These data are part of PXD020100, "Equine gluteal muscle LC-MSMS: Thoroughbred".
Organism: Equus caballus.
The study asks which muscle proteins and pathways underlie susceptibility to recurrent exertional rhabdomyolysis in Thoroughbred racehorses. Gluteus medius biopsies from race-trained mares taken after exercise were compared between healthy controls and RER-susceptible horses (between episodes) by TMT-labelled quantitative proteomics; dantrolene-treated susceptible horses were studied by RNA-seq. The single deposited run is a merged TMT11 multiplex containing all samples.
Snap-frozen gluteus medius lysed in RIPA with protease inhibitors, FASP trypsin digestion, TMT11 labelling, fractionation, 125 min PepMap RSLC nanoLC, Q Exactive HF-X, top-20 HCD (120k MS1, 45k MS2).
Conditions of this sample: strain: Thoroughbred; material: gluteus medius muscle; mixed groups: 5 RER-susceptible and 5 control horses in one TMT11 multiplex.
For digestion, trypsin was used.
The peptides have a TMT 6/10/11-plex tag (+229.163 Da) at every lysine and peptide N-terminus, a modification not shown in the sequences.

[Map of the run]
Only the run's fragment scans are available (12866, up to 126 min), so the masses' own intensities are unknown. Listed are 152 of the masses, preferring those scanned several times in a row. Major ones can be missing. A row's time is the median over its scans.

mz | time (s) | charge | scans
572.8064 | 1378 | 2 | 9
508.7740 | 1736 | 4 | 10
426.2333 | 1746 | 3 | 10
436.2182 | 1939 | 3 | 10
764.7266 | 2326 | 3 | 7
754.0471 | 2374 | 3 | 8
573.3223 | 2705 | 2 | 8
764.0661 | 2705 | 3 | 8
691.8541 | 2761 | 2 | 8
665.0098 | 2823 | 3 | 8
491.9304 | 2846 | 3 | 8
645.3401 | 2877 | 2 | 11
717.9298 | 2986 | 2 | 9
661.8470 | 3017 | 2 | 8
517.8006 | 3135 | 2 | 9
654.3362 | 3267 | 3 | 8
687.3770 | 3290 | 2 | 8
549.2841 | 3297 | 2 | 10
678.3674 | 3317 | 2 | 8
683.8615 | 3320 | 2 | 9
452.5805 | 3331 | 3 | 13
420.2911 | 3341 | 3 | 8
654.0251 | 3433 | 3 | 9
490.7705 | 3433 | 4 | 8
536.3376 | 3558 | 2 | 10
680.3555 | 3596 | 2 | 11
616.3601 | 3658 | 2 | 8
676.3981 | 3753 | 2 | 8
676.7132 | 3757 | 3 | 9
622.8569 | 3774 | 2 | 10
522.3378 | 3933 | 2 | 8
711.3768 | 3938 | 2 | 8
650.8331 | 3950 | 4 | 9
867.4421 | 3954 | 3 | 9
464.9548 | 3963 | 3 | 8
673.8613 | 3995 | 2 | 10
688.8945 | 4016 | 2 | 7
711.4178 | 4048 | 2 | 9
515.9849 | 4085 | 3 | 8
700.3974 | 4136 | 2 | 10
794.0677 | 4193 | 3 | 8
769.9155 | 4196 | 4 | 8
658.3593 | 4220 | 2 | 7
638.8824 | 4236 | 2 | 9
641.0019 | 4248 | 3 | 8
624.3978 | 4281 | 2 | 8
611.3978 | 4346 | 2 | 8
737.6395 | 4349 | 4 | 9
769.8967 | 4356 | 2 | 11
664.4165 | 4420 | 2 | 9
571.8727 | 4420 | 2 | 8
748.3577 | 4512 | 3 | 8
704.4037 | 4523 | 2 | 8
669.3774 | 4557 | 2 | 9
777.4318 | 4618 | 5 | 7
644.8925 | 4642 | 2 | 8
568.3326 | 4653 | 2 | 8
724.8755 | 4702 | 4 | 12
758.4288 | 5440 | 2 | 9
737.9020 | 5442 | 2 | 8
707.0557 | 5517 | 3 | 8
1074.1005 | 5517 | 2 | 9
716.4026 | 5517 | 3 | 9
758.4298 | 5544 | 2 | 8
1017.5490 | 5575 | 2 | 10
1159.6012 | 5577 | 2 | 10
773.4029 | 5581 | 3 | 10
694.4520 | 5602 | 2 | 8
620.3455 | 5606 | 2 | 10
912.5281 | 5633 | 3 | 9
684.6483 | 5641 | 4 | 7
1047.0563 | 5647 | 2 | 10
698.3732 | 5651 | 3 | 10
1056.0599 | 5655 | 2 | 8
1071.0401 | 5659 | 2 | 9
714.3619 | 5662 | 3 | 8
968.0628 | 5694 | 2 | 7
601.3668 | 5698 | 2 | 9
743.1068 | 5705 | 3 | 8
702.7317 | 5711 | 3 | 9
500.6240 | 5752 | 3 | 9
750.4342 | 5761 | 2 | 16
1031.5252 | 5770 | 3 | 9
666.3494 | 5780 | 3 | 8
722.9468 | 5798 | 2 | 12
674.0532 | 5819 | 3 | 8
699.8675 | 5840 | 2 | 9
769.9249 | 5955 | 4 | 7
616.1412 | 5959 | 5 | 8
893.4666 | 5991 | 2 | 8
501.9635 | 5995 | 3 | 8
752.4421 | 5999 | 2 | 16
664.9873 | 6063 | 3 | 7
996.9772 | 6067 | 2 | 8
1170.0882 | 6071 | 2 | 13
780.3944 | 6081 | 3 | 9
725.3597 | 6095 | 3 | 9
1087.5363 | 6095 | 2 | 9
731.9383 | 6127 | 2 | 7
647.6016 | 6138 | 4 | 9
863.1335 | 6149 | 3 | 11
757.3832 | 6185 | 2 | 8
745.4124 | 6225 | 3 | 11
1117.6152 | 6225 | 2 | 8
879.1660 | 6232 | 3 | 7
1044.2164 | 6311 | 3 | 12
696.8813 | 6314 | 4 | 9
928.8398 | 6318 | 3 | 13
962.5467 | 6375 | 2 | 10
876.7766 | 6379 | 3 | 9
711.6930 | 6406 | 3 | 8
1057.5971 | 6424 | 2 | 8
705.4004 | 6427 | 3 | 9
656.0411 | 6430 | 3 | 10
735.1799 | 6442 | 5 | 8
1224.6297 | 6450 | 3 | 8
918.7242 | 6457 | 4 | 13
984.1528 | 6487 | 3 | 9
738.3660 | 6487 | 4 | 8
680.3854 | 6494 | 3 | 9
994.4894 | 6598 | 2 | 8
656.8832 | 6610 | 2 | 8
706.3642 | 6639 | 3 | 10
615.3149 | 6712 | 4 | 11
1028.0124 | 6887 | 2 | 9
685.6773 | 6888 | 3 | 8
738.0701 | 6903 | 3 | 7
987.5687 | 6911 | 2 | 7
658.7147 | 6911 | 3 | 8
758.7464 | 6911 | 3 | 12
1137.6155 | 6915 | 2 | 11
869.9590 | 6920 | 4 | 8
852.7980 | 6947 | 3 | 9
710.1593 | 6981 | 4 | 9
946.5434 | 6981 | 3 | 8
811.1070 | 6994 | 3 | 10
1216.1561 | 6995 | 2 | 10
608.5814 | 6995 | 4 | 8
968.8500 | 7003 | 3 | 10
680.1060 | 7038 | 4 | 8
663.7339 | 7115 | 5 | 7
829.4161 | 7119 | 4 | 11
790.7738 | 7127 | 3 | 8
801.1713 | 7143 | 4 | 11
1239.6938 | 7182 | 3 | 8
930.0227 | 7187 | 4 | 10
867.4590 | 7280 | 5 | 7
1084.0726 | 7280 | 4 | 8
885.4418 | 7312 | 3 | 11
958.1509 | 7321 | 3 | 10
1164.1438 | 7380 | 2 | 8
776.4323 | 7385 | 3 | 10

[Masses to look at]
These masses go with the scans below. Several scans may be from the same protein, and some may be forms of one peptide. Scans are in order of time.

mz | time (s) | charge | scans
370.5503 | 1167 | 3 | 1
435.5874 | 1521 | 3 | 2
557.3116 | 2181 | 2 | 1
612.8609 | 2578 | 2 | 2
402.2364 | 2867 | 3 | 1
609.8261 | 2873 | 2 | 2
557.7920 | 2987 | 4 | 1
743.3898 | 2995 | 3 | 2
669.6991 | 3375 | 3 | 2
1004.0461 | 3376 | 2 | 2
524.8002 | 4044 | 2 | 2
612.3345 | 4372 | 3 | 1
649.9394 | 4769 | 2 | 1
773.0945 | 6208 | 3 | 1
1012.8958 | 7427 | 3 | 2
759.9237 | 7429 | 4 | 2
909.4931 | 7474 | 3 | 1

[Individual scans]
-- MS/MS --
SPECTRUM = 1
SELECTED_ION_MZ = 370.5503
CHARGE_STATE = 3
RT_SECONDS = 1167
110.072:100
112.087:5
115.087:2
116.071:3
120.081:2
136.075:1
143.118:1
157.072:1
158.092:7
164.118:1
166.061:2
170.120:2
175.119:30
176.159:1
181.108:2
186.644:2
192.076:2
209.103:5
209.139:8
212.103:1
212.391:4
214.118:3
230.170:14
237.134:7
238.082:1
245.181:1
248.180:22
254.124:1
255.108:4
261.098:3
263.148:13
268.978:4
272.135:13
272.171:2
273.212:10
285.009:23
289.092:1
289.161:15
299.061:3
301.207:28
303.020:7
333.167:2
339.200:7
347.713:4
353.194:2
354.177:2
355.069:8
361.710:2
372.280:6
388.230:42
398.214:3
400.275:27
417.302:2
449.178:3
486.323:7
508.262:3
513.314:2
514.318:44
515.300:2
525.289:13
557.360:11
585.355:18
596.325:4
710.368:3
Plausible peptides:
* AVNAHVNR (99%)
Protein: Nipsnap homolog 3B (NIPSNAP3A, A0A9L0T788)
Ion assignments:
- 110.072: imm H
- 112.087: imm R-NH3
- 158.092: y1-NH3
- 175.119: y1
- 181.108: internal AH-CO
- 209.103: internal AH
- 209.139: internal HV-CO
- 214.118: internal VN
- 230.170: whole tag
- 237.134: internal HV
- 263.148: y4 2+
- 272.135: y2-NH3
- 273.212: a1
- 289.161: y2
- 301.207: b1
- 353.194: b5-NH3 2+
- 361.710: b5 2+
- 372.280: a2
- 388.230: y3
- 400.275: b2
- 486.323: a3
- 508.262: y4-NH3
- 514.318: b3
- 525.289: y4
- 557.360: a4
- 585.355: b4
- 596.325: y5
- 710.368: y6

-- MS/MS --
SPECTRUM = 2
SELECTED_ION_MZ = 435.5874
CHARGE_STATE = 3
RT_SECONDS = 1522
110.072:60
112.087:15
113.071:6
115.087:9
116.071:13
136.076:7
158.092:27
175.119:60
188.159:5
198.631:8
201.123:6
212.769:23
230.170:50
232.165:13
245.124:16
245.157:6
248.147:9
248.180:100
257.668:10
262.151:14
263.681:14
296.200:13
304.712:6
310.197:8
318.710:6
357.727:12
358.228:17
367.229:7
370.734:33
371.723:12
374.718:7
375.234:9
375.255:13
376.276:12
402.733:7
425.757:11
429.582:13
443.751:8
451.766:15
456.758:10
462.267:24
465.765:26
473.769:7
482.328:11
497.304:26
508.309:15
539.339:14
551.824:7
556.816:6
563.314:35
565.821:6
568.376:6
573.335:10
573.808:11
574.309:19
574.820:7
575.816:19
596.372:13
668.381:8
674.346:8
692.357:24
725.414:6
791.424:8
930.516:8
Plausible peptides:
* QRVETSISR (99%)
Protein: C4a anaphylatoxin (LOC100059239, A0A9L0R7H5)
Ion assignments:
- 112.087: imm R-NH3
- 158.092: y1-NH3
- 175.119: y1
- 230.170: whole tag
- 245.124: y2-NH3
- 257.668: b2 2+
- 262.151: y2
- 358.228: b1
- 371.723: b4 2+
- 375.234: y3
- 429.582: p-H2O 3+
- 456.758: b6-H2O 2+
- 462.267: y4
- 465.765: b6 2+
- 497.304: b2-NH3
- 556.816: b8-H2O 2+
- 563.314: y5
- 565.821: b8 2+
- 596.372: b3-NH3
- 674.346: y6-H2O
- 692.357: y6
- 725.414: b4-NH3
- 791.424: y7
- 930.516: b6

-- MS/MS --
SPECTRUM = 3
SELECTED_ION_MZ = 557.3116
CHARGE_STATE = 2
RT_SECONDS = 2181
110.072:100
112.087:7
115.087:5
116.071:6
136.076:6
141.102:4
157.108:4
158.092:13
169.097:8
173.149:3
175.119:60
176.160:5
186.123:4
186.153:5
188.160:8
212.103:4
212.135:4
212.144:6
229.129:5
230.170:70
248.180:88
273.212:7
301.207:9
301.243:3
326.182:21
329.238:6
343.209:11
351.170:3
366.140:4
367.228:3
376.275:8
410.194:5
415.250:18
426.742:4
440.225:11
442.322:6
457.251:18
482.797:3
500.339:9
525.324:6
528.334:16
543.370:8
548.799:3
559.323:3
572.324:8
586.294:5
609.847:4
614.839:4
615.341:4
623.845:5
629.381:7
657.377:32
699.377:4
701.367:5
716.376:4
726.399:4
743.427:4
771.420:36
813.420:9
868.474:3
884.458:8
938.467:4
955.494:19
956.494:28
Plausible peptides:
* ANLENPAR (99%)
Protein: Dihydrolipoamide acetyltransferase component of pyruvate dehydrogenase complex (PDHX, A0A3Q2H4F7)
Ion assignments:
- 112.087: imm R-NH3
- 157.108: y1-H2O
- 158.092: y1-NH3
- 175.119: y1
- 229.129: y4 2+
- 230.170: whole tag
- 273.212: a1
- 301.207: b1
- 326.182: y3-NH3
- 343.209: y3
- 415.250: b2
- 440.225: y4-NH3
- 457.251: y4
- 500.339: a3
- 528.334: b3
- 548.799: p-NH3 2+
- 586.294: y5
- 629.381: a4
- 657.377: b4
- 699.377: y6
- 743.427: a5
- 771.420: b5
- 813.420: y7
- 868.474: b6

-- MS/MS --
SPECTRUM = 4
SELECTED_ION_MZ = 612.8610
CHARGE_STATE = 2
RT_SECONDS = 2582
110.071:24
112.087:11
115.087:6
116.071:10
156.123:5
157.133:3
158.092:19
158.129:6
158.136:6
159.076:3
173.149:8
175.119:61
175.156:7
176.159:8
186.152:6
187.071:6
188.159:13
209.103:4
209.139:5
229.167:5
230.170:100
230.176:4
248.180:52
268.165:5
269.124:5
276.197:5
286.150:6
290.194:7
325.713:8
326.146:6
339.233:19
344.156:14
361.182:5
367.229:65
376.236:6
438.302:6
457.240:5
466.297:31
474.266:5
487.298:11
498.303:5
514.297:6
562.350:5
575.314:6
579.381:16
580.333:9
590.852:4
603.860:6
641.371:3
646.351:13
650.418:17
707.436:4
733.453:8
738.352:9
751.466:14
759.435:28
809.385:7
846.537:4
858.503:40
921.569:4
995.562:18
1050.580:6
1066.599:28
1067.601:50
Plausible peptides:
* HVLATLGER (99%)
Protein: Myosin light chain 3 (MYL3, A0A9L0TG32)
Ion assignments:
- 110.071: imm H
- 112.087: imm R-NH3
- 158.092: y1-NH3
- 159.076: internal GE-CO
- 175.119: y1
- 187.071: internal GE
- 230.170: whole tag
- 286.150: y2-H2O
- 325.713: b4 2+
- 339.233: a1
- 344.156: y3-NH3
- 361.182: y3
- 367.229: b1
- 376.236: b5 2+
- 438.302: a2
- 457.240: y4-NH3
- 466.297: b2
- 474.266: y4
- 575.314: y5
- 579.381: b3
- 603.860: p-H2O 2+
- 646.351: y6
- 650.418: b4
- 733.453: b5-H2O
- 751.466: b5
- 759.435: y7
- 846.537: b6-H2O
- 858.503: y8
- 921.569: b7

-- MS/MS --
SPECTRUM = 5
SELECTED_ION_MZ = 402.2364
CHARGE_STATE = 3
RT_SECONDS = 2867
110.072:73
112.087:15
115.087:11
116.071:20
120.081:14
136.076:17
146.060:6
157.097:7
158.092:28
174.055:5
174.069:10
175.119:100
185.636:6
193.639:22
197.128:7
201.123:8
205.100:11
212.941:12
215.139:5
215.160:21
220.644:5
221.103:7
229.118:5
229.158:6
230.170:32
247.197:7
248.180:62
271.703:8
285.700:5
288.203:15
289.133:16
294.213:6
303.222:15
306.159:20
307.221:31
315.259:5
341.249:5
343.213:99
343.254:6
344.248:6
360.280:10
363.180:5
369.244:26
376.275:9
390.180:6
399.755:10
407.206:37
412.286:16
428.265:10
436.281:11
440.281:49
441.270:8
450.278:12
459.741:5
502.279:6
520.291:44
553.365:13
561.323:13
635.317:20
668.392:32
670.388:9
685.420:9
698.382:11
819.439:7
Plausible peptides:
* RALDLTMR (99%)
Protein: Cytochrome b-c1 complex subunit 7 (UQCRB, F6Z0Q3)
Ion assignments:
- 112.087: imm R-NH3
- 158.092: y1-NH3
- 175.119: y1
- 193.639: b1 2+
- 197.128: internal LT-H2O
- 201.123: internal LD-CO
- 215.139: internal LT
- 220.644: b2-NH3 2+
- 229.118: internal LD
- 229.158: b2 2+
- 230.170: whole tag
- 285.700: b3 2+
- 289.133: y2-NH3
- 306.159: y2
- 343.213: b4 2+
- 390.180: y3-NH3
- 399.755: b5 2+
- 407.206: y3
- 440.281: b2-NH3
- 441.270: b6-H2O 2+
- 450.278: b6 2+
- 502.279: y4-H2O
- 520.291: y4
- 553.365: b3-NH3
- 635.317: y5
- 668.392: b4-NH3
- 685.420: b4
- 819.439: y7

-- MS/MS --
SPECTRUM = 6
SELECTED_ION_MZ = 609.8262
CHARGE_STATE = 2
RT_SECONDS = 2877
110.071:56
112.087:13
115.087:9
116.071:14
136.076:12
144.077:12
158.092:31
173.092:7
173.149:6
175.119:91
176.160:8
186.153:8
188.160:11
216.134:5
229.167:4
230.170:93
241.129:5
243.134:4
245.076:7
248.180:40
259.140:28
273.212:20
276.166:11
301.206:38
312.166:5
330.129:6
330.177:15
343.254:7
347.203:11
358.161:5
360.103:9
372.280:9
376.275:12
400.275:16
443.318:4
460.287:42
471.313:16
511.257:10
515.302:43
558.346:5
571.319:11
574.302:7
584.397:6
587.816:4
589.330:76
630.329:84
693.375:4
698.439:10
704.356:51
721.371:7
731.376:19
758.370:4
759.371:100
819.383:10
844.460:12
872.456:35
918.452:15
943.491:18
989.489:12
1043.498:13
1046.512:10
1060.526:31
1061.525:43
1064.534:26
Plausible peptides:
* AVDDELATR (99%)
Protein: Dihydrolipoamide acetyltransferase component of pyruvate dehydrogenase complex (PDHX, A0A3Q2H4F7)
Ion assignments:
- 112.087: imm R-NH3
- 158.092: y1-NH3
- 173.092: internal AT
- 175.119: y1
- 230.170: whole tag
- 243.134: internal EL
- 245.076: internal DE
- 259.140: y2-NH3
- 273.212: a1
- 276.166: y2
- 301.206: b1
- 330.129: internal VDD
- 330.177: y3-NH3
- 347.203: y3
- 358.161: internal DEL
- 360.103: internal DDE
- 372.280: a2
- 400.275: b2
- 460.287: y4
- 515.302: b3
- 571.319: y5-H2O
- 589.330: y5
- 630.329: b4
- 704.356: y6
- 731.376: a5
- 759.371: b5
- 819.383: y7
- 844.460: a6
- 872.456: b6
- 918.452: y8
- 943.491: b7

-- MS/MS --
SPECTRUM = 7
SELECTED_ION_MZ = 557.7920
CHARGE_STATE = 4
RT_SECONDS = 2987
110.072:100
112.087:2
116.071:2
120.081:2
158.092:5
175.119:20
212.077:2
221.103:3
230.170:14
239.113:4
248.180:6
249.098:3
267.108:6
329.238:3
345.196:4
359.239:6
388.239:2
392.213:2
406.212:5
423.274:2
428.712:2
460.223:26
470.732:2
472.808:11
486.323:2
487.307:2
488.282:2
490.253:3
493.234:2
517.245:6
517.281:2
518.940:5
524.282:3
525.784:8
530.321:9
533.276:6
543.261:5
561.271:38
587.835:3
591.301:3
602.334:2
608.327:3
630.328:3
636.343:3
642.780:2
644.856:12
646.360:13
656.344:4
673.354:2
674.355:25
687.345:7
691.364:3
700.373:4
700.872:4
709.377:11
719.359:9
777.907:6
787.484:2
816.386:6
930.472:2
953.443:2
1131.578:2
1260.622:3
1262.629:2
Plausible peptides:
* DDTIHENDDVKEAIR (99%)
Protein: Cytochrome b-c1 complex subunit 7 (UQCRB, F6Z0Q3)
Ion assignments:
- 110.072: imm H
- 112.087: imm R-NH3
- 158.092: y1-NH3
- 175.119: y1
- 230.170: whole tag
- 239.113: internal HE-CO
- 249.098: internal HE-H2O
- 267.108: internal HE
- 345.196: b1
- 359.239: y3
- 406.212: b5 2+
- 423.274: y5 2+
- 460.223: b2
- 470.732: b6 2+
- 472.808: y6 2+
- 487.307: internal KE
- 488.282: y4
- 518.940: y11 3+
- 530.321: y7 2+
- 533.276: a3
- 543.261: b3-H2O
- 561.271: b3
- 587.835: y8 2+
- 636.343: y9-NH3 2+
- 642.780: b9 2+
- 644.856: y9 2+
- 646.360: a4
- 656.344: b4-H2O
- 674.355: b4
- 700.373: y10-H2O 2+
- 700.872: y10-H2O 2+ isotope
- 709.377: y10 2+
- 777.907: y11 2+

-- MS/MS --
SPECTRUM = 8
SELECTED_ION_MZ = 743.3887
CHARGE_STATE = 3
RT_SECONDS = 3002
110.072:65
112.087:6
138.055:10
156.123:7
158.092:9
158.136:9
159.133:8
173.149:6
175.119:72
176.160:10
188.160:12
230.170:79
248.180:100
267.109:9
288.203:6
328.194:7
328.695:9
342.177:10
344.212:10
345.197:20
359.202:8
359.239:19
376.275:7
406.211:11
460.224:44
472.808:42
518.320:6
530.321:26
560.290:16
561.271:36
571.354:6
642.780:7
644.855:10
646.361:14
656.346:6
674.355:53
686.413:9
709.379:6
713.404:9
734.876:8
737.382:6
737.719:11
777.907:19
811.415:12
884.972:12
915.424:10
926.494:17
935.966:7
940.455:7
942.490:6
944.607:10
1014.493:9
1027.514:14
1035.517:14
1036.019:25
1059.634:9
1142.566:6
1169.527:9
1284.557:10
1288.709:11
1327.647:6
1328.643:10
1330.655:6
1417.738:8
The same neutral mass as scan 7, at another charge and at about the same time. Recurring here: scan 7's b9 2+, y1, y3, y6 2+, y7 2+, y9 2+, y10 2+ and y11 2+.
Plausible peptides:
* DDTIHENDDVKEAIR (99%)
Protein: Cytochrome b-c1 complex subunit 7 (UQCRB, F6Z0Q3)
Ion assignments:
- 110.072: imm H
- 112.087: imm R-NH3
- 158.092: y1-NH3
- 175.119: y1
- 230.170: whole tag
- 267.109: internal HE
- 288.203: y2
- 345.197: b1
- 359.239: y3
- 406.211: b5 2+
- 460.224: b2
- 472.808: y6 2+
- 530.321: y7 2+
- 561.271: b3
- 642.780: b9 2+
- 644.855: y9 2+
- 646.361: a4
- 656.346: b4-H2O
- 674.355: b4
- 709.379: y10 2+
- 737.382: p-H2O 3+
- 737.719: p-NH3 3+
- 777.907: y11 2+
- 811.415: b5
- 884.972: y13 2+
- 940.455: b6
- 942.490: y14 2+
- 944.607: y6
- 1059.634: y7
- 1169.527: b8
- 1284.557: b9
- 1288.709: y9
- 1417.738: y10

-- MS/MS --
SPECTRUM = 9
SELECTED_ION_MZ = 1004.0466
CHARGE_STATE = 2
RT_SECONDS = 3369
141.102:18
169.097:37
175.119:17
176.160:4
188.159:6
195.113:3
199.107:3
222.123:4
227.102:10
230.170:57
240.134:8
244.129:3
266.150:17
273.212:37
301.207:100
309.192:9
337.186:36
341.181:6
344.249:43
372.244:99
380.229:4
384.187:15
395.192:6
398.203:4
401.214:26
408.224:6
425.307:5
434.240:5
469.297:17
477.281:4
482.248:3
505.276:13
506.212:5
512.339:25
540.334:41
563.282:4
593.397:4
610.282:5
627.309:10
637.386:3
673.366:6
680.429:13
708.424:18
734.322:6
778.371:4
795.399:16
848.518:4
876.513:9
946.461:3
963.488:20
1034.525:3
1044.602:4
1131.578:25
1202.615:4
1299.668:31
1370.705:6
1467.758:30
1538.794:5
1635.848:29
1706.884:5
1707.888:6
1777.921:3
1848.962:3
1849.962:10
Plausible peptides:
* AAPAPAPAPAPAPAPEPER (99%)
Protein: Myosin light chain 3 (MYL3, A0A9L0TG32)
Ion assignments:
- 141.102: internal AP-CO
- 169.097: internal AP
- 175.119: y1
- 199.107: internal PE-CO
- 227.102: internal PE
- 230.170: whole tag
- 240.134: internal APA
- 266.150: internal PAP
- 273.212: a1
- 301.207: b1
- 337.186: internal APAP
- 344.249: a2
- 372.244: b2
- 384.187: y3-NH3
- 395.192: internal PAPE
- 401.214: y3
- 434.240: internal PAPAP
- 469.297: b3
- 482.248: y9 2+
- 505.276: internal PAPAPA
- 512.339: a4
- 540.334: b4
- 563.282: internal PAPAPE
- 610.282: y5-NH3
- 627.309: y5
- 637.386: b5
- 680.429: a6
- 708.424: b6
- 778.371: y7-NH3
- 795.399: y7
- 848.518: a8
- 876.513: b8
- 946.461: y9-NH3
- 963.488: y9
- 1034.525: y10
- 1044.602: b10
- 1131.578: y11
- 1202.615: y12
- 1299.668: y13
- 1370.705: y14
- 1467.758: y15
- 1538.794: y16
- 1635.848: y17
- 1706.884: y18
- 1707.888: y18 isotope

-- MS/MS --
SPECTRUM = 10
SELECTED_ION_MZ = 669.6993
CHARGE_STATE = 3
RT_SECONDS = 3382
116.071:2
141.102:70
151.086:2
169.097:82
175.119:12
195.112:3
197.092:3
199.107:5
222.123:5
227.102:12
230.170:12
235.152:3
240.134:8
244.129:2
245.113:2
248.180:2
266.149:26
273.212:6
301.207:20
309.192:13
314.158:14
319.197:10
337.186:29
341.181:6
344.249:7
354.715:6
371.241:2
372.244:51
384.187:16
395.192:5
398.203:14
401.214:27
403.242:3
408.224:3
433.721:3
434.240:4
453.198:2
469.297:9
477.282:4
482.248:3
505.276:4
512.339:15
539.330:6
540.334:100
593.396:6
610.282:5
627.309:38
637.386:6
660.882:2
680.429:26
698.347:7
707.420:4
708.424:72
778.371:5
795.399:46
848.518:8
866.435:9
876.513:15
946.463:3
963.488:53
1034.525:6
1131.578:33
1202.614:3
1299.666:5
The same neutral mass as scan 9, in a different charge state and at about the same time. Recurring here: scan 9's y5, y7, y9, y9 2+, y10, y11, y12 and y13.
Plausible peptides:
* AAPAPAPAPAPAPAPEPER (99%)
Protein: Myosin light chain 3 (MYL3, A0A9L0TG32)
Ion assignments:
- 141.102: internal AP-CO
- 169.097: internal AP
- 175.119: y1
- 199.107: internal PE-CO
- 227.102: internal PE
- 230.170: whole tag
- 240.134: internal APA
- 266.149: internal PAP
- 273.212: a1
- 301.207: b1
- 314.158: y5 2+
- 337.186: internal APAP
- 344.249: a2
- 372.244: b2
- 384.187: y3-NH3
- 395.192: internal PAPE
- 398.203: y7 2+
- 401.214: y3
- 433.721: y8 2+
- 434.240: internal PAPAP
- 453.198: internal PEPE
- 469.297: b3
- 482.248: y9 2+
- 505.276: internal PAPAPA
- 512.339: a4
- 540.334: b4
- 610.282: y5-NH3
- 627.309: y5
- 637.386: b5
- 680.429: a6
- 698.347: y6
- 708.424: b6
- 778.371: y7-NH3
- 795.399: y7
- 848.518: a8
- 866.435: y8
- 876.513: b8
- 946.463: y9-NH3
- 963.488: y9
- 1034.525: y10
- 1131.578: y11
- 1202.614: y12
- 1299.666: y13

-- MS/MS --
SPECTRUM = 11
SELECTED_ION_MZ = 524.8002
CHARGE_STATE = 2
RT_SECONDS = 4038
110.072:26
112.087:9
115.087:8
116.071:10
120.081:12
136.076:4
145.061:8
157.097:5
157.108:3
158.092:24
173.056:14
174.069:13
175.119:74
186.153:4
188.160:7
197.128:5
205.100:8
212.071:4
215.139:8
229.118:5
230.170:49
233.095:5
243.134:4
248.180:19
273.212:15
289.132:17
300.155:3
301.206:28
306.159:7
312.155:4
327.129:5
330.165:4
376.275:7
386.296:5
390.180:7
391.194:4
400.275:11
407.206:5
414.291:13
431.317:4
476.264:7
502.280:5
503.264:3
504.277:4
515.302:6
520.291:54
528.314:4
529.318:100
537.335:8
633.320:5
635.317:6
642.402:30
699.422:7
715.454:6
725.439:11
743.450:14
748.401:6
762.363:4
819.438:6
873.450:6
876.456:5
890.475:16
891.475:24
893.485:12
Against scan 5, the neutral mass is about 156.10 Da lighter. Recurring here: that scan's y1, y2, y3, y4 and y5. Moved by the same mass: that scan's b4 to 529.318 (b3 here).
Plausible peptides:
* ALDLTMR (99%)
Protein: Cytochrome b-c1 complex subunit 7 (UQCRB, F6Z0Q3)
Ion assignments:
- 112.087: imm R-NH3
- 157.108: y1-H2O
- 158.092: y1-NH3
- 175.119: y1
- 197.128: internal LT-H2O
- 205.100: internal TM-CO
- 215.139: internal LT
- 229.118: internal LD
- 230.170: whole tag
- 233.095: internal TM
- 273.212: a1
- 289.132: y2-NH3
- 301.206: b1
- 306.159: y2
- 312.155: internal DLT-H2O
- 330.165: internal DLT
- 386.296: a2
- 390.180: y3-NH3
- 407.206: y3
- 414.291: b2
- 502.280: y4-H2O
- 503.264: y4-NH3
- 520.291: y4
- 529.318: b3
- 635.317: y5
- 642.402: b4
- 715.454: a5
- 725.439: b5-H2O
- 743.450: b5
- 748.401: y6

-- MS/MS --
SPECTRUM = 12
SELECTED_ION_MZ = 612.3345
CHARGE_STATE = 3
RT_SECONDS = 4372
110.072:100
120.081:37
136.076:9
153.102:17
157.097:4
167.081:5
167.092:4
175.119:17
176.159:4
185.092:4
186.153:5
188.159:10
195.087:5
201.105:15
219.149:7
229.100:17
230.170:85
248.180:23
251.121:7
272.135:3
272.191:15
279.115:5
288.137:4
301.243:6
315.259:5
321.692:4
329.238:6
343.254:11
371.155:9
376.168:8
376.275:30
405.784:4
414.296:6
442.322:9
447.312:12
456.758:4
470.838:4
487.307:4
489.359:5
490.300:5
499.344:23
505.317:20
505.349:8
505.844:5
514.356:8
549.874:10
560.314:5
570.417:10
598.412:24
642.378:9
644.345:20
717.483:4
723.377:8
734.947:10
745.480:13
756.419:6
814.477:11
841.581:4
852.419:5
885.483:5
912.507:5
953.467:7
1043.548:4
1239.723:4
Plausible peptides:
* LVGVFHTEYGTLNR (99%)
Protein: Nipsnap homolog 3B (NIPSNAP3A, A0A9L0T788)
Ion assignments:
- 110.072: imm H
- 120.081: imm F
- 136.076: imm Y
- 175.119: y1
- 230.170: whole tag
- 272.135: y2-NH3
- 315.259: a1
- 343.254: b1
- 442.322: b2
- 499.344: b3
- 560.314: y5
- 570.417: a4
- 598.412: b4
- 717.483: a5
- 723.377: y6
- 745.480: b5
- 852.419: y7
- 953.467: y8

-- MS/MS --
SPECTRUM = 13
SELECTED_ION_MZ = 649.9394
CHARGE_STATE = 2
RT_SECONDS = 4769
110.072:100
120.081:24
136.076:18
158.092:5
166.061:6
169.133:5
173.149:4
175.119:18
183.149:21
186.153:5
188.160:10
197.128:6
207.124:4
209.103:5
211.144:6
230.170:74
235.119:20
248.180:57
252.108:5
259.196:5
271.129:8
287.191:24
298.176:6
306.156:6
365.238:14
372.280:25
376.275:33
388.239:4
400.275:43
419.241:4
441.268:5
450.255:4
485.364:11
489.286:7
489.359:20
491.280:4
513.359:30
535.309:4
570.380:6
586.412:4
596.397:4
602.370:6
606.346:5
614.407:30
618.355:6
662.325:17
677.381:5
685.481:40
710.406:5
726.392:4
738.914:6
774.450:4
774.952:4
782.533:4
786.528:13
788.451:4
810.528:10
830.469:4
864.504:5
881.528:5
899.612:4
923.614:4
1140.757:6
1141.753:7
Plausible peptides:
* GLITPVIK (99%)
Protein: Dihydrolipoamide acetyltransferase component of pyruvate dehydrogenase complex (PDHX, A0A3Q2H4F7)
Ion assignments:
- 230.170: whole tag
- 259.196: a1
- 287.191: b1
- 298.176: internal TPV
- 372.280: a2
- 376.275: y1
- 400.275: b2
- 485.364: a3
- 489.359: y2
- 513.359: b3
- 586.412: a4
- 596.397: b4-H2O
- 614.407: b4
- 685.481: y4
- 782.533: a6
- 786.528: y5
- 810.528: b6
- 899.612: y6
- 923.614: b7

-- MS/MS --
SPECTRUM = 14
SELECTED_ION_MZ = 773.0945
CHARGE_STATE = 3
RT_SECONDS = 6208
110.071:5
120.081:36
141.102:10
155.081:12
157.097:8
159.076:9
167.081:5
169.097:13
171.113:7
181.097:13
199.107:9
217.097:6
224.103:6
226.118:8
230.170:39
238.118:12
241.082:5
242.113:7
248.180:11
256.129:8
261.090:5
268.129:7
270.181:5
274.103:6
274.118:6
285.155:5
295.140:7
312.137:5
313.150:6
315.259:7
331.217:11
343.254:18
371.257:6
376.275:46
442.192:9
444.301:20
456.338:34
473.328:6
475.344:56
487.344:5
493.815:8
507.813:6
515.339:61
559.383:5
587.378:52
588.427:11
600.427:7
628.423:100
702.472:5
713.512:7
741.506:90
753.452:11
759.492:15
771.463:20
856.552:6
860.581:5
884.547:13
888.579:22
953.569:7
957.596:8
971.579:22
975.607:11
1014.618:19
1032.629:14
Plausible peptides:
* ILMPSLSPTMEEGNIVK (99%)
Protein: Dihydrolipoamide acetyltransferase component of pyruvate dehydrogenase complex (PDHX, A0A3Q2H4F7)
Ion assignments:
- 230.170: whole tag
- 285.155: internal GNI
- 315.259: a1
- 343.254: b1
- 376.275: y1
- 456.338: b2
- 475.344: y2
- 559.383: a3
- 587.378: b3
- 588.427: y3
- 702.472: y4
- 753.452: b5-H2O
- 759.492: y5
- 771.463: b5
- 856.552: a6
- 884.547: b6
- 953.569: b7-H2O
- 971.579: b7

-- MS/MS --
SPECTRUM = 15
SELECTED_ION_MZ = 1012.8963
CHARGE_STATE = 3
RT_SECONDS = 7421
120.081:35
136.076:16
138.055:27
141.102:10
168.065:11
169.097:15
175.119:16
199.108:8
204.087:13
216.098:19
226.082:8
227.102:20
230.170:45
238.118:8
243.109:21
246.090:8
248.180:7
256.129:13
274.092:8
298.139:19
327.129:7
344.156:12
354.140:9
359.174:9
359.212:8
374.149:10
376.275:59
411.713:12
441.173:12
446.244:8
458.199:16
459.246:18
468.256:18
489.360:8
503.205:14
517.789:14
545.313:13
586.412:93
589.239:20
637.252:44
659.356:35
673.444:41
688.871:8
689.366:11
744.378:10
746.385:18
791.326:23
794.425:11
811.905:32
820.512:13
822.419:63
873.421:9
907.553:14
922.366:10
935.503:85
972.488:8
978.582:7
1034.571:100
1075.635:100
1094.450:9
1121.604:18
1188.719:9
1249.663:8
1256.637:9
Plausible peptides:
* ESVNYLVSQQNMLLIPASFSPLK (99%)
Protein: Nipsnap homolog 3B (NIPSNAP3A, A0A9L0T788)
Ion assignments:
- 120.081: imm F
- 136.076: imm Y
- 141.102: internal PA-CO
- 169.097: internal PA
- 216.098: internal SQ
- 230.170: whole tag
- 238.118: internal PAS-H2O
- 243.109: internal QN
- 246.090: internal NM
- 256.129: internal PAS
- 344.156: internal SQQ
- 359.174: internal NML
- 359.212: b1
- 374.149: internal QNM
- 376.275: y1
- 446.244: b2
- 458.199: internal SQQN
- 489.360: y2
- 545.313: b3
- 586.412: y3
- 659.356: b4
- 673.444: y4
- 794.425: a5
- 820.512: y5
- 822.419: b5
- 907.553: y6
- 935.503: b6
- 978.582: y7
- 1034.571: b7
- 1075.635: y8
- 1121.604: b8
- 1188.719: y9
- 1249.663: b9

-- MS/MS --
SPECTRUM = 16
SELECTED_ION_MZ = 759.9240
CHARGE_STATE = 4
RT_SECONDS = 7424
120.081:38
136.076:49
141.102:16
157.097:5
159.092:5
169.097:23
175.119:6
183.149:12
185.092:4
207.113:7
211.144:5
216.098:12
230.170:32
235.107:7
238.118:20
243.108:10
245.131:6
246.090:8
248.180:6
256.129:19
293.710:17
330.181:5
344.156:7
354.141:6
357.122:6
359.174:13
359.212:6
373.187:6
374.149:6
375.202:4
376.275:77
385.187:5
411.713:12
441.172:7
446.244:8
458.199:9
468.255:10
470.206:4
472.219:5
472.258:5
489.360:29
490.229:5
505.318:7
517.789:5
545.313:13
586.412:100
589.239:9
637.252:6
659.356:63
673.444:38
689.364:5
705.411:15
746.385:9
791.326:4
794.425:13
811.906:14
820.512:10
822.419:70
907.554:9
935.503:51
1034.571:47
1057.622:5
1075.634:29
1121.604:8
Same neutral mass as scan 15, in a different charge state and at about the same time. Shared peaks include scan 15's b7, b8, y1, y2, y3, y4, y5 and y8.
Plausible peptides:
* ESVNYLVSQQNMLLIPASFSPLK (99%)
Protein: Nipsnap homolog 3B (NIPSNAP3A, A0A9L0T788)
Ion assignments:
- 120.081: imm F
- 136.076: imm Y
- 141.102: internal PA-CO
- 157.097: internal SP-CO
- 169.097: internal PA
- 183.149: internal IP-CO
- 185.092: internal SP
- 207.113: internal SF-CO
- 211.144: internal IP
- 216.098: internal SQ
- 230.170: whole tag
- 235.107: internal SF
- 238.118: internal PAS-H2O
- 243.108: internal QN
- 245.131: internal ML
- 246.090: internal NM
- 256.129: internal PAS
- 293.710: y3 2+
- 344.156: internal SQQ
- 359.174: internal NML
- 359.212: b1
- 374.149: internal QNM
- 376.275: y1
- 446.244: b2
- 458.199: internal SQQN
- 472.258: internal NMLL
- 489.360: y2
- 490.229: internal PASFS
- 545.313: b3
- 586.412: y3
- 659.356: b4
- 673.444: y4
- 794.425: a5
- 820.512: y5
- 822.419: b5
- 935.503: b6
- 1034.571: b7
- 1057.622: y8-H2O
- 1075.634: y8
- 1121.604: b8

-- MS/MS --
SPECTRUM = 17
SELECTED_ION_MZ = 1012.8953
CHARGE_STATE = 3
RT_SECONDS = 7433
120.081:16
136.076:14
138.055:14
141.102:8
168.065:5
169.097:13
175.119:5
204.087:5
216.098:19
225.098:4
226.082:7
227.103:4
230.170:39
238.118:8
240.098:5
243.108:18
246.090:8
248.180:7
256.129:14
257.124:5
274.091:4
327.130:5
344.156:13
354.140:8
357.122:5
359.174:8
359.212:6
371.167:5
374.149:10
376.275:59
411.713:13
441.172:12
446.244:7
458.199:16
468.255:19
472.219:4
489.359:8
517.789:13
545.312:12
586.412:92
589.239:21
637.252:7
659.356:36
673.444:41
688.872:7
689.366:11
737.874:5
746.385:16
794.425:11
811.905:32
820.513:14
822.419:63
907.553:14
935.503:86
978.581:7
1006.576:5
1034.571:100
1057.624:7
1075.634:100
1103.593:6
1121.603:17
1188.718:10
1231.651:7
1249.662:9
Same neutral mass as scan 16, in a different charge state and at about the same time. The peaks in common include scan 16's b7, b8, y1, y2, y3, y4, y5 and y8.
Plausible peptides:
* ESVNYLVSQQNMLLIPASFSPLK (99%)
Protein: Nipsnap homolog 3B (NIPSNAP3A, A0A9L0T788)
Ion assignments:
- 120.081: imm F
- 136.076: imm Y
- 141.102: internal PA-CO
- 169.097: internal PA
- 216.098: internal SQ
- 230.170: whole tag
- 238.118: internal PAS-H2O
- 243.108: internal QN
- 246.090: internal NM
- 256.129: internal PAS
- 257.124: internal QQ
- 344.156: internal SQQ
- 359.174: internal NML
- 359.212: b1
- 371.167: internal QQN
- 374.149: internal QNM
- 376.275: y1
- 446.244: b2
- 458.199: internal SQQN
- 489.359: y2
- 545.312: b3
- 586.412: y3
- 659.356: b4
- 673.444: y4
- 794.425: a5
- 820.513: y5
- 822.419: b5
- 907.553: y6
- 935.503: b6
- 978.581: y7
- 1006.576: a7
- 1034.571: b7
- 1057.624: y8-H2O
- 1075.634: y8
- 1103.593: b8-H2O
- 1121.603: b8
- 1188.718: y9
- 1231.651: b9-H2O
- 1249.662: b9

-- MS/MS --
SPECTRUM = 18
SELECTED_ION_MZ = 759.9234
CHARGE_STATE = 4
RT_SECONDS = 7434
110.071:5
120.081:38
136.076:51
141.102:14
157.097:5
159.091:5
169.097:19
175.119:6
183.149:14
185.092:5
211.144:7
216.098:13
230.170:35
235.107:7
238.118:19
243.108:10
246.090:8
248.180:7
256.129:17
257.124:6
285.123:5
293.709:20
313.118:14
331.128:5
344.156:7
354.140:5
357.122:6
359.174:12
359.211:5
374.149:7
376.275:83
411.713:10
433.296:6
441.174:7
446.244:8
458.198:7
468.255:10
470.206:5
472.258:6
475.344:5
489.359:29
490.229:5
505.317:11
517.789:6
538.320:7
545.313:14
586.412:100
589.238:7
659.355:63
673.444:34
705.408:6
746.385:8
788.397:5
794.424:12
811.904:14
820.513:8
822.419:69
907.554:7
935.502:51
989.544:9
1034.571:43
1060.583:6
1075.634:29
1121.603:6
The same neutral mass as scan 17, at another charge and at about the same time. The peaks in common include scan 17's b7, b8, y1, y2, y3, y4, y5 and y8.
Plausible peptides:
* ESVNYLVSQQNMLLIPASFSPLK (99%)
Protein: Nipsnap homolog 3B (NIPSNAP3A, A0A9L0T788)
Ion assignments:
- 120.081: imm F
- 136.076: imm Y
- 141.102: internal PA-CO
- 157.097: internal SP-CO
- 169.097: internal PA
- 183.149: internal IP-CO
- 185.092: internal SP
- 211.144: internal IP
- 216.098: internal SQ
- 230.170: whole tag
- 235.107: internal SF
- 238.118: internal PAS-H2O
- 243.108: internal QN
- 246.090: internal NM
- 256.129: internal PAS
- 257.124: internal QQ
- 293.709: y3 2+
- 344.156: internal SQQ
- 359.174: internal NML
- 359.211: b1
- 374.149: internal QNM
- 376.275: y1
- 446.244: b2
- 458.198: internal SQQN
- 472.258: internal NMLL
- 489.359: y2
- 490.229: internal PASFS
- 538.320: y8 2+
- 545.313: b3
- 586.412: y3
- 659.355: b4
- 673.444: y4
- 794.424: a5
- 820.513: y5
- 822.419: b5
- 935.502: b6
- 1034.571: b7
- 1075.634: y8
- 1121.603: b8

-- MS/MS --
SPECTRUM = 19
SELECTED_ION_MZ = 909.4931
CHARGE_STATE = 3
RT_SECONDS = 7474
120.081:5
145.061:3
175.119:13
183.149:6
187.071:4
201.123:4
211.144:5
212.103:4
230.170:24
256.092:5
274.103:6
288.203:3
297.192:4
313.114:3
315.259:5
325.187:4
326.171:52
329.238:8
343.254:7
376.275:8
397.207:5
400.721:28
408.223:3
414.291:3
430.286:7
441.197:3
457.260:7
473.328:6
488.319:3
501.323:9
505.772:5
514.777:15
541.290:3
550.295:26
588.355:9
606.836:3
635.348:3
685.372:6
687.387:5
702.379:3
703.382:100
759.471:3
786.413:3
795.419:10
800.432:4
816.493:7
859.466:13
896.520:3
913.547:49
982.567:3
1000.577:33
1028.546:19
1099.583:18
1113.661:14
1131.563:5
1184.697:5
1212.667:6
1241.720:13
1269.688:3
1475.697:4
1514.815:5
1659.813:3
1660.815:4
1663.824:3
Plausible peptides:
* VTASDPLDALGSEGALSPGGLTSLLR (99%)
Protein: C4a anaphylatoxin (LOC100059239, A0A9L0R7H5)
Ion assignments:
- 145.061: internal GS
- 175.119: y1
- 183.149: internal PL-CO
- 187.071: internal DA
- 201.123: internal LS
- 211.144: internal PL
- 212.103: internal PGG
- 230.170: whole tag
- 256.092: internal ASD-H2O
- 274.103: internal ASD
- 288.203: y2
- 325.187: internal PGGL
- 326.171: internal DPL
- 329.238: b1
- 397.207: internal PLDA
- 430.286: b2
- 441.197: internal DPLD
- 473.328: a3
- 488.319: y4
- 501.323: b3
- 588.355: b4
- 685.372: b5-H2O
- 703.382: b5
- 759.471: y7
- 800.432: b6
- 816.493: y8
- 896.520: y9-NH3
- 913.547: y9
- 982.567: y10-H2O
- 1000.577: y10
- 1028.546: b8
- 1099.583: b9
- 1113.661: y11
- 1184.697: y12
- 1212.667: b10
- 1241.720: y13
- 1269.688: b11
- 1514.815: y16

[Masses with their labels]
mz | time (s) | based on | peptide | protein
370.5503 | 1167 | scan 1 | AVNAHVNR | NIPSNAP3A
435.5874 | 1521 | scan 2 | QRVETSISR | C4a anaphylatoxin (A0A9L0R7H5)
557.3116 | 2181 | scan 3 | ANLENPAR | PDHX
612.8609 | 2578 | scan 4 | HVLATLGER | MYL3
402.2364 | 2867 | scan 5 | RALDLTMR | UQCRB
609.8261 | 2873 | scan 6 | AVDDELATR | PDHX
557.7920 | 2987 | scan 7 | DDTIHENDDVKEAIR | UQCRB
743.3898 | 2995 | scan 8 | DDTIHENDDVKEAIR | UQCRB
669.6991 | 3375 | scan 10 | AAPAPAPAPAPAPAPEPER | MYL3
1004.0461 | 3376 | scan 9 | AAPAPAPAPAPAPAPEPER | MYL3
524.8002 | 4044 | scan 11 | ALDLTMR | UQCRB
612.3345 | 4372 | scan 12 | LVGVFHTEYGTLNR | NIPSNAP3A
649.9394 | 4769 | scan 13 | GLITPVIK | PDHX
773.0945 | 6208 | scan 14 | ILMPSLSPTMEEGNIVK | PDHX
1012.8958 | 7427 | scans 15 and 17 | ESVNYLVSQQNMLLIPASFSPLK | NIPSNAP3A
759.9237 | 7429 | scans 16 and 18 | ESVNYLVSQQNMLLIPASFSPLK | NIPSNAP3A
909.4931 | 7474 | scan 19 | VTASDPLDALGSEGALSPGGLTSLLR | C4a anaphylatoxin (A0A9L0R7H5)

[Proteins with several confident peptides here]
- Scans 1, 12, 15, 16, 17 and 18: 3 peptides of Nipsnap homolog 3B (NIPSNAP3A, A0A9L0T788). These scans cover residues 148-155, 160-173 and 205-227 of its 227 residues.
- Scans 2 and 19: 2 peptides of C4a anaphylatoxin (LOC100059239, A0A9L0R7H5). These scans cover residues 980-1005 and 1166-1174 of its 1744 residues.
- Scans 3, 6, 13 and 14: 4 peptides of Dihydrolipoamide acetyltransferase component of pyruvate dehydrogenase complex (PDHX, A0A3Q2H4F7). These scans cover residues 59-75, 376-383, 481-489 and 496-503 of its 505 residues.
- Scans 4, 9 and 10: 2 peptides of Myosin light chain 3 (MYL3, A0A9L0TG32). These scans cover residues 143-161 and 285-293 of its 325 residues.
- Scans 5, 7, 8 and 11: 3 peptides of Cytochrome b-c1 complex subunit 7 (UQCRB, F6Z0Q3). These scans cover residues 3-17 and 33-40 of its 76 residues.